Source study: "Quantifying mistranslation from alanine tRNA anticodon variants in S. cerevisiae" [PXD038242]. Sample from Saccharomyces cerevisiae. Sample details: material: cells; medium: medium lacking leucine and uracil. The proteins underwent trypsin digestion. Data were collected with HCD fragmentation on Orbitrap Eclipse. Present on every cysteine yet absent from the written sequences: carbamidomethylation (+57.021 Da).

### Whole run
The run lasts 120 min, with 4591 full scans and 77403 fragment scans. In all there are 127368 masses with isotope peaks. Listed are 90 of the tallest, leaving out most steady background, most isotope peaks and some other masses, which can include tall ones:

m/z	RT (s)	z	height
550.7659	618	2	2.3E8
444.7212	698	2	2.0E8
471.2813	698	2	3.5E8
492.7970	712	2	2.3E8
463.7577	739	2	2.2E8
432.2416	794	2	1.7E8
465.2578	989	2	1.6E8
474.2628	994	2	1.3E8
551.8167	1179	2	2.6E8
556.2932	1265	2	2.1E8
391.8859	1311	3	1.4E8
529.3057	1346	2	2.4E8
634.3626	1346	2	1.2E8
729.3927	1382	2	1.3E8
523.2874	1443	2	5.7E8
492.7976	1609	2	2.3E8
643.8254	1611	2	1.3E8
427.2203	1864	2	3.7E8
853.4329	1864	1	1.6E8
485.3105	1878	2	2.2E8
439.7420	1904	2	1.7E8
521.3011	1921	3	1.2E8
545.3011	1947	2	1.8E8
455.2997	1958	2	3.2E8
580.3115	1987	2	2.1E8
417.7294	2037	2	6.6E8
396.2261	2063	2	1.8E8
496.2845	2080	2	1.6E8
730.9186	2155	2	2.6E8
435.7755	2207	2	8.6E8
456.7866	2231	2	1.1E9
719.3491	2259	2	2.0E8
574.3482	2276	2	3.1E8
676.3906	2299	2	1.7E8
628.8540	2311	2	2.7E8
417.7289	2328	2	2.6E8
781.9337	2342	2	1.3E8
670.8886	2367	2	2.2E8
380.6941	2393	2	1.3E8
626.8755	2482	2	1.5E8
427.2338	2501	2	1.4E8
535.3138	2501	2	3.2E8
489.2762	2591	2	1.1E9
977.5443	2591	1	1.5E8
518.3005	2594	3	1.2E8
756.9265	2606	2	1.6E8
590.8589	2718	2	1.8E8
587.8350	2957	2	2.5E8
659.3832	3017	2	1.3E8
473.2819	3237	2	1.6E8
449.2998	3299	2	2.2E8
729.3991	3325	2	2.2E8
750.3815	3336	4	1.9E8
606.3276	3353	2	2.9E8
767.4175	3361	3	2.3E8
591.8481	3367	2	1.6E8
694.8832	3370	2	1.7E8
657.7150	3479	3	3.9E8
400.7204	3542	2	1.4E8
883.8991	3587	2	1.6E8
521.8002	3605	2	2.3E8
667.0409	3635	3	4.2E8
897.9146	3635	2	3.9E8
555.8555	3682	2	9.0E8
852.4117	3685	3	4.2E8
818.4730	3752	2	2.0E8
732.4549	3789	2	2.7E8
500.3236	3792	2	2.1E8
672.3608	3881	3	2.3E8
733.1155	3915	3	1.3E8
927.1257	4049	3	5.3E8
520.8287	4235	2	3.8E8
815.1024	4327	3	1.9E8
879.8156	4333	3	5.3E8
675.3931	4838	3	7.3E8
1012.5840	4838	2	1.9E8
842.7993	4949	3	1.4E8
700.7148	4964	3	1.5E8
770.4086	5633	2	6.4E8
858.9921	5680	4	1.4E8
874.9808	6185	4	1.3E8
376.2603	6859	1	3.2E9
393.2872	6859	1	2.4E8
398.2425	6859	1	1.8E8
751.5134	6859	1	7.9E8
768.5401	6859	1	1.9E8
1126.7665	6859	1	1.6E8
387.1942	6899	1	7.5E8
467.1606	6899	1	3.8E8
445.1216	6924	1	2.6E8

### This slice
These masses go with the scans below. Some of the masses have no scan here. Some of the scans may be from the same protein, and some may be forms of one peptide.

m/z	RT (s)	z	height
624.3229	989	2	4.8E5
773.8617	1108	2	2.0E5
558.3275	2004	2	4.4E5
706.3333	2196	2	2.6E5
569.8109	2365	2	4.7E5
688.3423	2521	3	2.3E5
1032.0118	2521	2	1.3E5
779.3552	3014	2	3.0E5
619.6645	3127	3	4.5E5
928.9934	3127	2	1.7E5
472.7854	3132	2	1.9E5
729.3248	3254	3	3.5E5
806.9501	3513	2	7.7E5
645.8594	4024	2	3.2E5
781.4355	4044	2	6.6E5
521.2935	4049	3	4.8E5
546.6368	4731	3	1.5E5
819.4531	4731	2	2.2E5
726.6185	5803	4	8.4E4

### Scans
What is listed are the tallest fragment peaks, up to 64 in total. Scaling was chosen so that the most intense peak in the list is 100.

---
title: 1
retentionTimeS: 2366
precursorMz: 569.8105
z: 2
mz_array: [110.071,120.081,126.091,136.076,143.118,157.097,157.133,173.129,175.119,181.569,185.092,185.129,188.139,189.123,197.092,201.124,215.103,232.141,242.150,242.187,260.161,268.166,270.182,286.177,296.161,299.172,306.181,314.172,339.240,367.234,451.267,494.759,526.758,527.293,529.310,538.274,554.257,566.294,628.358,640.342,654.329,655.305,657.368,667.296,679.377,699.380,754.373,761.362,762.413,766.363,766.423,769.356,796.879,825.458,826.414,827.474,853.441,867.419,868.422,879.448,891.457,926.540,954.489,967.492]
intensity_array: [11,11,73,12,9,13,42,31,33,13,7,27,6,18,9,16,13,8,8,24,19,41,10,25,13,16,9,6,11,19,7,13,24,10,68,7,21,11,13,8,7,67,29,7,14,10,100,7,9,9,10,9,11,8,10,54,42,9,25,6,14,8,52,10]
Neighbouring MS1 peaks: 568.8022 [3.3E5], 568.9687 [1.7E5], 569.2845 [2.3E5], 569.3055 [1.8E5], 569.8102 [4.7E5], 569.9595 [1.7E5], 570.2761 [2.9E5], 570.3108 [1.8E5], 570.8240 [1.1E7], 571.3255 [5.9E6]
Rank 1: ALTVVTSYER
How sure: 0.99
Source protein: Protein BNI1 (BNI1, P41832)
Fragment ions: {"175.119": "y1", "554.257": "y4", "655.305": "y5", "754.373": "y6", "853.441": "y7", "954.489": "y8", "185.129": "b2", "286.177": "b3", "268.166": "b3-H2O", "367.234": "b4-H2O", "157.133": "a2", "136.076": "Imm-Y"}

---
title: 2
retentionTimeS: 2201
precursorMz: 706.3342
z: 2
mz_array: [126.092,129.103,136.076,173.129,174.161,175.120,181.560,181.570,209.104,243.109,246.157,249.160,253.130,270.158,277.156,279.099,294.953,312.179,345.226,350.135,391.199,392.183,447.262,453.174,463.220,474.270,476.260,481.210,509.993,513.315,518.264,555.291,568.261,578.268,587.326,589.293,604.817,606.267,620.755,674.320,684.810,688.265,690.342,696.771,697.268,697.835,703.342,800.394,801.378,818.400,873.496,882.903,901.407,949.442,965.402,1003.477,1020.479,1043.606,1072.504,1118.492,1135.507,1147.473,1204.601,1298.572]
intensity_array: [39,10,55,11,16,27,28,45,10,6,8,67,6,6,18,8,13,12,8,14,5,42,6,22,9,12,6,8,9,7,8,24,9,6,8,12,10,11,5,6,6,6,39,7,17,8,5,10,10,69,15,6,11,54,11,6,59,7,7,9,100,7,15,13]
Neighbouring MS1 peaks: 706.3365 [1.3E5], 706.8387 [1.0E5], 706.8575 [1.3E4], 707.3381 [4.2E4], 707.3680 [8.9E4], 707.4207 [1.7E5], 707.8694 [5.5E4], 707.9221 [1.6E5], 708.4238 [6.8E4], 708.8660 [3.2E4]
Rank 1: LYDAMQTDEVAR
How sure: 0.99
Source protein: Protein BNI1 (BNI1, P41832)
Fragment ions: {"175.120": "y1", "246.157": "y2", "345.226": "y3", "474.270": "y4", "589.293": "y5", "690.342": "y6", "818.400": "y7", "949.442": "y8", "1020.479": "y9", "1135.507": "y10", "568.261": "y10++", "1298.572": "y11", "277.156": "b2", "392.183": "b3", "463.220": "b4", "800.394": "y7-H2O", "801.378": "y7-NH3", "1118.492": "y10-NH3", "249.160": "a2", "279.099": "int YD", "350.135": "int YDA", "136.076": "Imm-Y"}

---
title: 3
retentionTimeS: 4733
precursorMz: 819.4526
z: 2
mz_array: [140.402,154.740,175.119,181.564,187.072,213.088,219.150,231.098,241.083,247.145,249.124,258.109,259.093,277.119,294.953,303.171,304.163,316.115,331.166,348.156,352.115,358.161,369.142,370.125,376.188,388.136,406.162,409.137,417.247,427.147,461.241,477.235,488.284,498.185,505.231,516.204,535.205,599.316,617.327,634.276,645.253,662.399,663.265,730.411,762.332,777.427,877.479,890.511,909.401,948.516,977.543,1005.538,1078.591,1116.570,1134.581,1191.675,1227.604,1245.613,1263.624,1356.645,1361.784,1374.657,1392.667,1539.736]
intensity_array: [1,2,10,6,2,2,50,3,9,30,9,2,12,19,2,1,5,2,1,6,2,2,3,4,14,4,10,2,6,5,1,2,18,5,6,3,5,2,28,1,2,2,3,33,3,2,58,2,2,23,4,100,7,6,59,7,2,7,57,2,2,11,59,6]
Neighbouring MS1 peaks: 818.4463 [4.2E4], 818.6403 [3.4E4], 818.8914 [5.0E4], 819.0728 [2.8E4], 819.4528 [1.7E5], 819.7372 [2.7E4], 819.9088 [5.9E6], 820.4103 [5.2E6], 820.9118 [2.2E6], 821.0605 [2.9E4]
Rank 1: FEAVLTSLDK(ac)K(ac)FR
How sure: 0.35
Other contenders: another sequence or form, probability 0.65
Source protein: Protein BNI1 (BNI1, P41832), if the peptide is right
Fragment ions: {"175.119": "y1", "662.399": "y4", "777.427": "y5", "890.511": "y6", "977.543": "y7", "1078.591": "y8", "1191.675": "y9", "1361.784": "y11", "277.119": "b2", "348.156": "b3", "249.124": "a2"}

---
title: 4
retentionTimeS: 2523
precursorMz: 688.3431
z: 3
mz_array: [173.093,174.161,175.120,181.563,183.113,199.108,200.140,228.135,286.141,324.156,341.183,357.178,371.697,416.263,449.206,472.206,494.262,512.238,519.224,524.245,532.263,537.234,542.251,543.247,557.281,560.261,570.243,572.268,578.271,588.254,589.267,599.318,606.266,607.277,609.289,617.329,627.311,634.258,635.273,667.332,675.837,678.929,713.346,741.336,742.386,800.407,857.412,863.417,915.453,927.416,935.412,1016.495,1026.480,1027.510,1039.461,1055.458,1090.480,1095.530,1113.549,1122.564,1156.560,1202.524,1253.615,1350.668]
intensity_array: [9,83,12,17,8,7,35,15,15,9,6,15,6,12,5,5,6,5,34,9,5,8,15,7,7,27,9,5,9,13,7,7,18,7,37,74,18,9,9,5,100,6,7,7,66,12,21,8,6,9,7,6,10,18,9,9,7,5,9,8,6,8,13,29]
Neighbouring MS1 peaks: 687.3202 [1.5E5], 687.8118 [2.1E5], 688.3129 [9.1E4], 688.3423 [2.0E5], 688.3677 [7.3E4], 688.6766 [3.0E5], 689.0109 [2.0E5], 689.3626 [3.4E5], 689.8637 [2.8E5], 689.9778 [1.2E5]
Rank 1: NLEDAK(ac)PPEK(ac)DPNDLQR
How sure: 0.90
Source protein: Protein BNI1 (BNI1, P41832)
Fragment ions: {"175.120": "y1", "416.263": "y3", "742.386": "y6", "371.697": "y6++", "857.412": "y7", "1027.510": "y8", "1156.560": "y9", "1253.615": "y10", "627.311": "y10++", "1350.668": "y11", "675.837": "y11++", "228.135": "b2", "357.178": "b3", "472.206": "b4", "543.247": "b5", "713.346": "b6", "200.140": "a2", "324.156": "int PPE", "494.262": "int K(ac)PPE", "512.238": "int PEK(ac)D", "609.289": "int PPEK(ac)D"}

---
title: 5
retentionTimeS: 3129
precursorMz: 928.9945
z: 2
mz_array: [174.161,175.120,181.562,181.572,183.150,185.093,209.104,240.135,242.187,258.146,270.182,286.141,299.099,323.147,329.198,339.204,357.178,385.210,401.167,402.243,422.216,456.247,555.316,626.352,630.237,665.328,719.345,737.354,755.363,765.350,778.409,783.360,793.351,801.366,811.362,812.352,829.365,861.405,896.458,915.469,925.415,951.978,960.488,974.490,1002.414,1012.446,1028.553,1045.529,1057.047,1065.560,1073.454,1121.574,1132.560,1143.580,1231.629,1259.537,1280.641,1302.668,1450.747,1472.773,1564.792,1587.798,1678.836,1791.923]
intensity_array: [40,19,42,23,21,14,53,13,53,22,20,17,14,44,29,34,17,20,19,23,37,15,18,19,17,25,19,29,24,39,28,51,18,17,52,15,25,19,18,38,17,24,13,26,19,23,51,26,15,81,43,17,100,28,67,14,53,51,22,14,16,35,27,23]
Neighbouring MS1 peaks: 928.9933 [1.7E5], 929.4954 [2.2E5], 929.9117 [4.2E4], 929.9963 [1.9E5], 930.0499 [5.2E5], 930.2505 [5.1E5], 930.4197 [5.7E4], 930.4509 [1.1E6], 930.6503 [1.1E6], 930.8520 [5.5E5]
Rank 1: K(ac)VDK(ac)AVSALQESDNLR
How sure: 0.90
Source protein: Protein BNI1 (BNI1, P41832)
Fragment ions: {"175.120": "y1", "402.243": "y3", "861.405": "y7", "974.490": "y8", "1045.529": "y9", "1132.560": "y10", "1231.629": "y11", "1302.668": "y12", "1472.773": "y13", "1587.798": "y14", "270.182": "b2", "385.210": "b3", "555.316": "b4", "626.352": "b5", "242.187": "a2", "240.135": "int AVS-H2O", "258.146": "int AVS", "357.178": "int DK(ac)A", "456.247": "int VDK(ac)A"}

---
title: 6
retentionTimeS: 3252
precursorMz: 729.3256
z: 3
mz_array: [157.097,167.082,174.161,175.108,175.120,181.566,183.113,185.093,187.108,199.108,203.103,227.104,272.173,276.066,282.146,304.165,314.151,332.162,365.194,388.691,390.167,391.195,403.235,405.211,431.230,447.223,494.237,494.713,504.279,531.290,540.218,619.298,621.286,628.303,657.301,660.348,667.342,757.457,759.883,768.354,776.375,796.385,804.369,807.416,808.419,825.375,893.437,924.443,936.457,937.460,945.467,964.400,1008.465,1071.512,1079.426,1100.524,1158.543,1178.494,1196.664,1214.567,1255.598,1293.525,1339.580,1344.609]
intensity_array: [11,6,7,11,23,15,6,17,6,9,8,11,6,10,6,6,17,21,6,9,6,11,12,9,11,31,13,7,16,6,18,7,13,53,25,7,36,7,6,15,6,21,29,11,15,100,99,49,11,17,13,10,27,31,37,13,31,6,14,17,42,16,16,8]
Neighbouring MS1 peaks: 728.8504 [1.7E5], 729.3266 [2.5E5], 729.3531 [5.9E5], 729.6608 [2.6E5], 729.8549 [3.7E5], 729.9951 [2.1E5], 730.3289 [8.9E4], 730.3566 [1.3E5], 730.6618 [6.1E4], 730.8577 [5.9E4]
Rank 1: K(ac)GHEYFCDVDPEYITDR
How sure: 0.99
Source protein: Casein kinase II subunit beta' (CKB2, P38930)
Fragment ions: {"175.120": "y1", "391.195": "y3", "504.279": "y4", "667.342": "y5", "796.385": "y6", "893.437": "y7", "447.223": "y7++", "1008.465": "y8", "365.194": "b3", "494.237": "b4", "657.301": "b5", "804.369": "b6", "964.400": "b7", "1079.426": "b8", "540.218": "b8++", "1178.494": "b9", "1293.525": "b10", "776.375": "a6", "390.167": "int PEY"}

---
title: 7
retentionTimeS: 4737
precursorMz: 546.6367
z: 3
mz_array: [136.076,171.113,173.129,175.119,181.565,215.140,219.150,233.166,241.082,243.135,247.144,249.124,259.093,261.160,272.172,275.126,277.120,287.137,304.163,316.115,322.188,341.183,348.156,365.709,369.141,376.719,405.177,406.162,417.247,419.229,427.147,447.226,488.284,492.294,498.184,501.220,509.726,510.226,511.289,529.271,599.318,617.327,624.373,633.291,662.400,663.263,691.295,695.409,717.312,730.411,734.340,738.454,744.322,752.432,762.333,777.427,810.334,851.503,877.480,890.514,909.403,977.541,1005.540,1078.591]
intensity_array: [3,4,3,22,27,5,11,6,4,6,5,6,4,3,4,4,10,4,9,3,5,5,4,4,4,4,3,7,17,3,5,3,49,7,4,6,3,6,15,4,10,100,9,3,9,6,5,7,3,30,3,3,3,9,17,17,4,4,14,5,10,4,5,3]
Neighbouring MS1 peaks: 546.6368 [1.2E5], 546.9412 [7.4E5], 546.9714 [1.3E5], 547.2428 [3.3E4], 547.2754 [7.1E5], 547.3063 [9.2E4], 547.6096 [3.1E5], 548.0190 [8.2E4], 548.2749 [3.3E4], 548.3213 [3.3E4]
Rank 1: FEAVLTSLDK(ac)K(ac)FR
How sure: 0.90
Source protein: Protein BNI1 (BNI1, P41832)
Fragment ions: {"175.119": "y1", "322.188": "y2", "492.294": "y3", "662.400": "y4", "777.427": "y5", "890.514": "y6", "977.541": "y7", "1078.591": "y8", "277.120": "b2", "348.156": "b3", "447.226": "b4", "249.124": "a2", "419.229": "a4"}

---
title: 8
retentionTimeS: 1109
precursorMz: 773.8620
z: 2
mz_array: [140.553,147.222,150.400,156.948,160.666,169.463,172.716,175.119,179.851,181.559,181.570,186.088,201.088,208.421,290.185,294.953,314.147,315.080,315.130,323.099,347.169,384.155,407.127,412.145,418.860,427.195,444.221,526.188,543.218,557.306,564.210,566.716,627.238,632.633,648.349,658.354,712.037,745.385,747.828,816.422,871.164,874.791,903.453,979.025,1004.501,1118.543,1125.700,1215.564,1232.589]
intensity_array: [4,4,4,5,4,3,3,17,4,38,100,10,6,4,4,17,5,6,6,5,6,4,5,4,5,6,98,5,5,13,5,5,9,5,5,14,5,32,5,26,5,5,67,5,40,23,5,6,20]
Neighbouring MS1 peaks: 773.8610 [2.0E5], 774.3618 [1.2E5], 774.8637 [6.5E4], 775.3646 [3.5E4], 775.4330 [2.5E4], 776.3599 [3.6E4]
Rank 1: GGAENNTSASTLPGDR
How sure: 0.99
Source protein: Protein BNI1 (BNI1, P41832)
Fragment ions: {"175.119": "y1", "347.169": "y3", "444.221": "y4", "557.306": "y5", "658.354": "y6", "745.385": "y7", "816.422": "y8", "903.453": "y9", "1004.501": "y10", "1118.543": "y11", "1232.589": "y12", "186.088": "b3", "315.130": "b4", "543.218": "b6", "427.195": "y4-NH3", "1215.564": "y12-NH3", "412.145": "b5-NH3", "526.188": "b6-NH3", "627.238": "b7-NH3", "201.088": "int AE"}

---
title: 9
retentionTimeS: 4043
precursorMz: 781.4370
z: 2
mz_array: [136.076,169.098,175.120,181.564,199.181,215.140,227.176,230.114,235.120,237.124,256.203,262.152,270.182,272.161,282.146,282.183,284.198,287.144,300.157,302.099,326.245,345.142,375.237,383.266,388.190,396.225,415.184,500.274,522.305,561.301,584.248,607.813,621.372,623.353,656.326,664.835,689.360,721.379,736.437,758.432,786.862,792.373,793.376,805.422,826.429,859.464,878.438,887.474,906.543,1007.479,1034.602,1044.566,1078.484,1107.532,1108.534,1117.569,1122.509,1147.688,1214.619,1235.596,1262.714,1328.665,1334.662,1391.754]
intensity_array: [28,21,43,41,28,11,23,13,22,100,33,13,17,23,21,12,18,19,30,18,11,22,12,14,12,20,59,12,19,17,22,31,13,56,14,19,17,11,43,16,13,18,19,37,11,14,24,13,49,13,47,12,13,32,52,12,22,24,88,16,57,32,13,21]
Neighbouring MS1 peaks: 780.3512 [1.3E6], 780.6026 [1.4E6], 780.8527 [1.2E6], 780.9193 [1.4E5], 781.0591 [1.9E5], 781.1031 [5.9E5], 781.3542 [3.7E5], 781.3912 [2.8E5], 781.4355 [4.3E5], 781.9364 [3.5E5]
Rank 1: K(ac)EDLQK(ac)ITFLSR
How sure: 0.90
Source protein: Protein BNI1 (BNI1, P41832)
Fragment ions: {"175.120": "y1", "262.152": "y2", "375.237": "y3", "522.305": "y4", "623.353": "y5", "736.437": "y6", "906.543": "y7", "1034.602": "y8", "1147.688": "y9", "1262.714": "y10", "1391.754": "y11", "300.157": "b2", "415.184": "b3", "656.326": "b5", "826.429": "b6", "282.146": "b2-H2O", "272.161": "a2"}

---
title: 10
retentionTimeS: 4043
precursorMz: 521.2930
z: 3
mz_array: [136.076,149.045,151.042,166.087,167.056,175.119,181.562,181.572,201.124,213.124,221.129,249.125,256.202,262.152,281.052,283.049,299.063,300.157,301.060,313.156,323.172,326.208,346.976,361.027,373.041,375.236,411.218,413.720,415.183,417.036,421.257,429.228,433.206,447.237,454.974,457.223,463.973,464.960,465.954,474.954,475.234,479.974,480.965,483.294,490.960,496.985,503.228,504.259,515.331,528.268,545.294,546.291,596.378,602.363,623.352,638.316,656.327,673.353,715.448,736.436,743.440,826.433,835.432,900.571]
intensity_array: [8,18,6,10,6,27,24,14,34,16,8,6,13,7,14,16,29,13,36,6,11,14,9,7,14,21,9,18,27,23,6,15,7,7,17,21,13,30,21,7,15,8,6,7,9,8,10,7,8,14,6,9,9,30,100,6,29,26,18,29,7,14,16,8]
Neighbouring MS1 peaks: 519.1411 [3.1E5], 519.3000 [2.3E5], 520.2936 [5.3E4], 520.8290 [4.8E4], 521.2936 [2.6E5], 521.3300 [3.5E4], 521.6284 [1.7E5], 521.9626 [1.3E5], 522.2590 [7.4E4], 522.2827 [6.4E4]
Same neutral mass as scan 9, at another charge and at about the same time. The peaks in common include that scan's b3, b5, b6, y1, y2, y3, y5 and y6.
Rank 1: K(ac)EDLQK(ac)ITFLSR
How sure: 0.85
Other contenders: another sequence or form, probability 0.15
Source protein: Protein BNI1 (BNI1, P41832)
Fragment ions: {"175.119": "y1", "262.152": "y2", "375.236": "y3", "623.352": "y5", "736.436": "y6", "300.157": "b2", "415.183": "b3", "528.268": "b4", "656.327": "b5", "826.433": "b6", "413.720": "b6++", "638.316": "b5-H2O"}

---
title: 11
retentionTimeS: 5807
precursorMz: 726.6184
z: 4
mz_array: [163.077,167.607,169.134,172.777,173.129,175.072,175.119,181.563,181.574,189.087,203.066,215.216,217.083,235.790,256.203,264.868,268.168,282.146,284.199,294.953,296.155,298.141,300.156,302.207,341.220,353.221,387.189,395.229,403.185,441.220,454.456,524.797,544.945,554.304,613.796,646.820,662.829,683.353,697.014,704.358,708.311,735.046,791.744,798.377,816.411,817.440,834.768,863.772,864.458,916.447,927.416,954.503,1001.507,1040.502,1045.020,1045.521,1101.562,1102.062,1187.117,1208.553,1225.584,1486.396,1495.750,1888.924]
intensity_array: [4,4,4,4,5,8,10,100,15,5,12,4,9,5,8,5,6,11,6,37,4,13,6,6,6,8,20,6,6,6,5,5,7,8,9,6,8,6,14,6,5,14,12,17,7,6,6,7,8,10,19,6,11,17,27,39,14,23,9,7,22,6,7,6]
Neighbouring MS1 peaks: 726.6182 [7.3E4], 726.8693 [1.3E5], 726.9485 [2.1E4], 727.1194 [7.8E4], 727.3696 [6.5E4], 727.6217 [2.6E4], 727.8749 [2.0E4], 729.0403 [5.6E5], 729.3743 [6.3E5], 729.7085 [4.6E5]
Rank 1: DSLSEK(ac)LSK(ac)AEHGLVGQLEDELHER
How sure: 0.90
Source protein: Protein BNI1 (BNI1, P41832)
Fragment ions: {"175.119": "y1", "441.220": "y3", "554.304": "y4", "683.353": "y5", "798.377": "y6", "927.416": "y7", "1040.502": "y8", "1225.584": "y10", "662.829": "y11++", "816.411": "y14++", "916.447": "y16++", "1001.507": "y17++", "1045.020": "y18++", "697.014": "y18+++", "1101.562": "y19++", "203.066": "b2", "403.185": "b4", "1208.553": "y10-NH3", "298.141": "b3-H2O", "1102.062": "b20-H2O++", "175.072": "a2", "387.189": "int SEK(ac)", "1045.521": "y18++ iso1"}

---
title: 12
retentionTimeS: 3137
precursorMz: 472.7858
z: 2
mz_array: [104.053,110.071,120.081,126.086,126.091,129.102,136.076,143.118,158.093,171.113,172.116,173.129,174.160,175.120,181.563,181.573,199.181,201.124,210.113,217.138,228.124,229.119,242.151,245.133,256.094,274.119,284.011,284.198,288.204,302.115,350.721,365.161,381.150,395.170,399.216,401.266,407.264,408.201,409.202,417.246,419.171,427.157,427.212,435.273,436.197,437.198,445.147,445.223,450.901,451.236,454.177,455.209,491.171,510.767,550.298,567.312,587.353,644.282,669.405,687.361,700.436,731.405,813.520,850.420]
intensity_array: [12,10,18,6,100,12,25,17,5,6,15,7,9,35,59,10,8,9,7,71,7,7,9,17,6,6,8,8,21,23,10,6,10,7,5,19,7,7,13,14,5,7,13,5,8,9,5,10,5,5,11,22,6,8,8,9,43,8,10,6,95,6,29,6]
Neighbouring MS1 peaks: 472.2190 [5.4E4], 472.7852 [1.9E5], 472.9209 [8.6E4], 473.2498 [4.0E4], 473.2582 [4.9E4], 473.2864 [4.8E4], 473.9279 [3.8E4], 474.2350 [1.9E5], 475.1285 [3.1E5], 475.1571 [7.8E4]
Rank 1: MLLK(ac)ELR
How sure: 0.95
Source protein: Protein BNI1 (BNI1, P41832)
Fragment ions: {"175.120": "y1", "288.204": "y2", "417.246": "y3", "587.353": "y4", "700.436": "y5", "350.721": "y5++", "813.520": "y6", "407.264": "y6++", "245.133": "b2", "158.093": "y1-NH3", "217.138": "a2", "104.053": "Imm-M", "126.091": "Imm-K(ac)-NH3", "143.118": "Imm-K(ac)"}

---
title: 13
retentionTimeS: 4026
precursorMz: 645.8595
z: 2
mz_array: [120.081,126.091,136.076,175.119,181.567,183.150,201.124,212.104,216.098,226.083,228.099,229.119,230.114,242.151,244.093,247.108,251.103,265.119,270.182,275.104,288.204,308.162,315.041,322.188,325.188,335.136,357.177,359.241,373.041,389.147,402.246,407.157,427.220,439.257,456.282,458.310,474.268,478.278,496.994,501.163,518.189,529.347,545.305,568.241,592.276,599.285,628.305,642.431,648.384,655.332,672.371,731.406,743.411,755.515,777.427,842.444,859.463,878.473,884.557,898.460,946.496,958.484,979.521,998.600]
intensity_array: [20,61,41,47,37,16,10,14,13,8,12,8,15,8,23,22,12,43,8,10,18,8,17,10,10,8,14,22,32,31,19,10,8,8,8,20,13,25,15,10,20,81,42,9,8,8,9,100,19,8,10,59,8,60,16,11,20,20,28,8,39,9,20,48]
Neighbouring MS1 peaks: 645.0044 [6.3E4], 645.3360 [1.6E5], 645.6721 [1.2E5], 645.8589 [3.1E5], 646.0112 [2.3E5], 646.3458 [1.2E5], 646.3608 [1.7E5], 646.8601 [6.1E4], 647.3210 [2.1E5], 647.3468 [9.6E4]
Rank 1: EYNELLAK(ac)LR
How sure: 0.99
Source protein: Protein BNI1 (BNI1, P41832)
Fragment ions: {"175.119": "y1", "288.204": "y2", "458.310": "y3", "529.347": "y4", "642.431": "y5", "755.515": "y6", "884.557": "y7", "998.600": "y8", "407.157": "b3", "275.104": "b2-H2O", "389.147": "b3-H2O", "518.189": "b4-H2O", "265.119": "a2", "357.177": "int NEL", "126.091": "Imm-K(ac)-NH3", "136.076": "Imm-Y"}

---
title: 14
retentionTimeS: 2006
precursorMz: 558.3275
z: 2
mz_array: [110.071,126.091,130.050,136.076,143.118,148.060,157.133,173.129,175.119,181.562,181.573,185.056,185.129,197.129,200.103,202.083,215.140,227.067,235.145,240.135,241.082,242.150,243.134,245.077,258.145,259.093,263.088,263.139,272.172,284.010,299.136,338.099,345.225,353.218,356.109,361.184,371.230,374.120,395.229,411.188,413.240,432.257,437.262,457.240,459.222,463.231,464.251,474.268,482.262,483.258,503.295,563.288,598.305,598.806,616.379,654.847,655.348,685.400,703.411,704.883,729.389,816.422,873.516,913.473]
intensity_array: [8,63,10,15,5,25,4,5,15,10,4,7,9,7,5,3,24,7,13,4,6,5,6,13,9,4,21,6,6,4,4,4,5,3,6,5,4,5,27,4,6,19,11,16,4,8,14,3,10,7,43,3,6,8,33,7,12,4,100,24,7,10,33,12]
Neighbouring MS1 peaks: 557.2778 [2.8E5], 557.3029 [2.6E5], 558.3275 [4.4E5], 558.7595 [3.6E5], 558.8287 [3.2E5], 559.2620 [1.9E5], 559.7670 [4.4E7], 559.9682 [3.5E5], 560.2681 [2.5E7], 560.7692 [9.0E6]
Rank 1: EIK(ac)SLASK(ac)R
How sure: 0.90
Source protein: Protein BNI1 (BNI1, P41832)
Fragment ions: {"175.119": "y1", "345.225": "y2", "432.257": "y3", "503.295": "y4", "616.379": "y5", "703.411": "y6", "873.516": "y7", "437.262": "y7++", "243.134": "b2", "413.240": "b3", "685.400": "y6-H2O", "395.229": "b3-H2O", "482.262": "b4-H2O", "215.140": "a2", "157.133": "int LA-CO", "185.129": "int LA", "240.135": "int K(ac)S-H2O", "258.145": "int K(ac)S", "353.218": "int IK(ac)S-H2O", "371.230": "int IK(ac)S", "126.091": "Imm-K(ac)-NH3", "143.118": "Imm-K(ac)"}

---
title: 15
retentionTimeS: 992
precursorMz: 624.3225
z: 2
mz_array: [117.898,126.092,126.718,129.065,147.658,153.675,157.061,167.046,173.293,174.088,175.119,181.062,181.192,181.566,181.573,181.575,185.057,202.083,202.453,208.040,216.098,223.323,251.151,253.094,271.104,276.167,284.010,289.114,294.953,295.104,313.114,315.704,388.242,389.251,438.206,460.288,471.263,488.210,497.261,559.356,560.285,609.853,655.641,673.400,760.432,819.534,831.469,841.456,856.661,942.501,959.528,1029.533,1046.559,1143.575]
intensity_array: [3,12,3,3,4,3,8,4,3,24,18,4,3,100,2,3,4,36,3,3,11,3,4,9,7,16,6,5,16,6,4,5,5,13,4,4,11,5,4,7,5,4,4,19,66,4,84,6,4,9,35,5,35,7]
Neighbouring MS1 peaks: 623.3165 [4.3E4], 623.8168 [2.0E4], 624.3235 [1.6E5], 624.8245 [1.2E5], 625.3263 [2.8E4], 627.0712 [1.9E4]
Rank 1: NSSQASNK(ac)LTR
How sure: 0.99
Source protein: Protein BNI1 (BNI1, P41832)
Fragment ions: {"175.119": "y1", "276.167": "y2", "389.251": "y3", "559.356": "y4", "673.400": "y5", "760.432": "y6", "831.469": "y7", "959.528": "y8", "1046.559": "y9", "202.083": "b2", "289.114": "b3", "488.210": "b5", "942.501": "y8-NH3", "471.263": "y8-H2O++", "1029.533": "y9-NH3", "185.057": "b2-NH3", "271.104": "b3-H2O", "174.088": "a2", "216.098": "int SQ", "126.092": "Imm-K(ac)-NH3"}

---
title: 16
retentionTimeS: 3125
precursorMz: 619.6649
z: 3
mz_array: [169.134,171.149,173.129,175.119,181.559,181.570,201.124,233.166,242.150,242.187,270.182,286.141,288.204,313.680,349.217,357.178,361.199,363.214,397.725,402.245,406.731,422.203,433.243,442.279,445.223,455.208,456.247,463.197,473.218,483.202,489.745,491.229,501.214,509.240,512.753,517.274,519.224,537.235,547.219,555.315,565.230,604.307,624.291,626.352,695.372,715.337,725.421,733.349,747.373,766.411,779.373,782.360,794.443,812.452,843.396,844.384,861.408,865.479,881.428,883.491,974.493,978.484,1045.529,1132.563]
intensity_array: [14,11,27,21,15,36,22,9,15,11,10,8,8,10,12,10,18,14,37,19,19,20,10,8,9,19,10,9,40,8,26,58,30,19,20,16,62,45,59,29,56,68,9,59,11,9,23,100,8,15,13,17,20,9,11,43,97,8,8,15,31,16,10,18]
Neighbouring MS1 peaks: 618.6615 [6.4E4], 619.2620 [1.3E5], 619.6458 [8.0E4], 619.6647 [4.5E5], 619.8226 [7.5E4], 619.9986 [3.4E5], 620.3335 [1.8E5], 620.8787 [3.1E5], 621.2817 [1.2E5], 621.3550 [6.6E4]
The same neutral mass as scan 5, at another charge and at about the same time. The peaks in common include that scan's b4, b5, y1, y3, y7, y8, y9 and y10.
Rank 1: K(ac)VDK(ac)AVSALQESDNLR
How sure: 0.85
Other contenders: another sequence or form, probability 0.15
Source protein: Protein BNI1 (BNI1, P41832)
Fragment ions: {"175.119": "y1", "288.204": "y2", "402.245": "y3", "517.274": "y4", "604.307": "y5", "733.349": "y6", "861.408": "y7", "974.493": "y8", "1045.529": "y9", "1132.563": "y10", "270.182": "b2", "555.315": "b4", "626.352": "b5", "313.680": "b5++", "725.421": "b6", "363.214": "b6++", "812.452": "b7", "406.731": "b7++", "883.491": "b8", "715.337": "y6-H2O", "843.396": "y7-H2O", "844.384": "y7-NH3", "422.203": "y7-H2O++", "794.443": "b7-H2O", "397.725": "b7-H2O++", "865.479": "b8-H2O", "433.243": "b8-H2O++", "242.187": "a2", "242.150": "int K(ac)A", "286.141": "int DK(ac)", "357.178": "int DK(ac)A", "456.247": "int VDK(ac)A"}

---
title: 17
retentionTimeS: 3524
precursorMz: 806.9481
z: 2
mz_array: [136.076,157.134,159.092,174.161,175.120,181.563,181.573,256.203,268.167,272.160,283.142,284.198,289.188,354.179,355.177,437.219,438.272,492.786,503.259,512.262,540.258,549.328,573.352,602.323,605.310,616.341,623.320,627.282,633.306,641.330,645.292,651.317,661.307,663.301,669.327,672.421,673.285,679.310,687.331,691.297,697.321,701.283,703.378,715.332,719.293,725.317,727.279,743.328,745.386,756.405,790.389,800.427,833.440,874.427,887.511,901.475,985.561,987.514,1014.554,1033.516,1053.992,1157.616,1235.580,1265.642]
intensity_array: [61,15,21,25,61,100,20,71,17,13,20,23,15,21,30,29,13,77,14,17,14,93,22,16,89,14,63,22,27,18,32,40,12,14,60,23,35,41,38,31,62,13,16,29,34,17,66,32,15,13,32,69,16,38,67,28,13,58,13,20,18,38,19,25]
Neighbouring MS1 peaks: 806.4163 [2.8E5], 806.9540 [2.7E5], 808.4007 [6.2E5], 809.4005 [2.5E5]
Rank 1: ALTK(ac)K(ac)LEEIQAER
How sure: 0.40
Other contenders: another sequence or form, probability 0.60
Source protein: Protein BNI1 (BNI1, P41832), if the peptide is right
Fragment ions: {"175.120": "y1", "503.259": "y4", "616.341": "y5", "745.386": "y6", "874.427": "y7", "987.514": "y8", "1157.616": "y9", "268.167": "b3-H2O", "438.272": "b4-H2O", "157.134": "a2"}

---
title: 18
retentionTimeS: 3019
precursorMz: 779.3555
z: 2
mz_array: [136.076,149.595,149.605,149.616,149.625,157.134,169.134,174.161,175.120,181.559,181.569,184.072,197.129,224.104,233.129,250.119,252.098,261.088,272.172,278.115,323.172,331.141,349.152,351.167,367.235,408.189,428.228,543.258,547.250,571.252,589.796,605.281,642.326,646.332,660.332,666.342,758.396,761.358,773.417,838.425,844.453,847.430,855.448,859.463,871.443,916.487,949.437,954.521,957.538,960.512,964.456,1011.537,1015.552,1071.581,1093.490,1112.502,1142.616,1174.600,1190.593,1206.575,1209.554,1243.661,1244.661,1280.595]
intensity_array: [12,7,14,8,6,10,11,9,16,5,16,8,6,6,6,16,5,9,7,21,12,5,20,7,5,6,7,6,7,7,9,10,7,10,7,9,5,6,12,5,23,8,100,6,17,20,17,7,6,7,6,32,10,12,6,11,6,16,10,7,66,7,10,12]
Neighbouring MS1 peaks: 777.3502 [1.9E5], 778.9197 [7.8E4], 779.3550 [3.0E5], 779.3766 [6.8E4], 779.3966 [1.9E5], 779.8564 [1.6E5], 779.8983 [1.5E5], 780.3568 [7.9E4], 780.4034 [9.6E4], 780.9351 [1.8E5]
Rank 1: NYAPYSTDWEGVR
How sure: 0.99
Source protein: Protein BNI1 (BNI1, P41832)
Fragment ions: {"175.120": "y1", "646.332": "y5", "761.358": "y6", "949.437": "y8", "1112.502": "y9", "1209.554": "y10", "605.281": "y10++", "1280.595": "y11", "278.115": "b2", "349.152": "b3", "261.088": "b2-NH3", "331.141": "b3-H2O", "250.119": "a2", "136.076": "Imm-Y"}

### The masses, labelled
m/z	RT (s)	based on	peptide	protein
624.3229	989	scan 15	NSSQASNK(ac)LTR	BNI1
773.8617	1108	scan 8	GGAENNTSASTLPGDR	BNI1
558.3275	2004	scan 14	EIK(ac)SLASK(ac)R	BNI1
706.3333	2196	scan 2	LYDAMQTDEVAR	BNI1
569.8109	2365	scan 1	ALTVVTSYER	BNI1
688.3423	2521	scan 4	NLEDAK(ac)PPEK(ac)DPNDLQR	BNI1
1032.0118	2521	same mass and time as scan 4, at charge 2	NLEDAK(ac)PPEK(ac)DPNDLQR	BNI1
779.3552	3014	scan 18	NYAPYSTDWEGVR	BNI1
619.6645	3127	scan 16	K(ac)VDK(ac)AVSALQESDNLR	BNI1
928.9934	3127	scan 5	K(ac)VDK(ac)AVSALQESDNLR	BNI1
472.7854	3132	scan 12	MLLK(ac)ELR	BNI1
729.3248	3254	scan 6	K(ac)GHEYFCDVDPEYITDR	CKB2
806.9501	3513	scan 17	ALTK(ac)K(ac)LEEIQAER (only a guess)	BNI1, if the peptide is right
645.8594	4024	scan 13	EYNELLAK(ac)LR	BNI1
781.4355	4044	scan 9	K(ac)EDLQK(ac)ITFLSR	BNI1
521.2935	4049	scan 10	K(ac)EDLQK(ac)ITFLSR	BNI1
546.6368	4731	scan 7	FEAVLTSLDK(ac)K(ac)FR	BNI1
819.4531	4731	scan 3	FEAVLTSLDK(ac)K(ac)FR (only a guess)	BNI1, if the peptide is right
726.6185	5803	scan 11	DSLSEK(ac)LSK(ac)AEHGLVGQLEDELHER	BNI1

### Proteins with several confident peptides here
- Scans 1, 2, 4, 5, 7, 8, 9, 10, 11, 12, 13, 14, 15, 16 and 18: 13 peptides of Protein BNI1 (BNI1, P41832). These scans cover residues 130-140, 318-333, 468-480, 707-718, 739-763, 1403-1423, 1480-1509, 1531-1566 and 1908-1914 of its 1953 residues. Scans 3 and 17 may belong here too.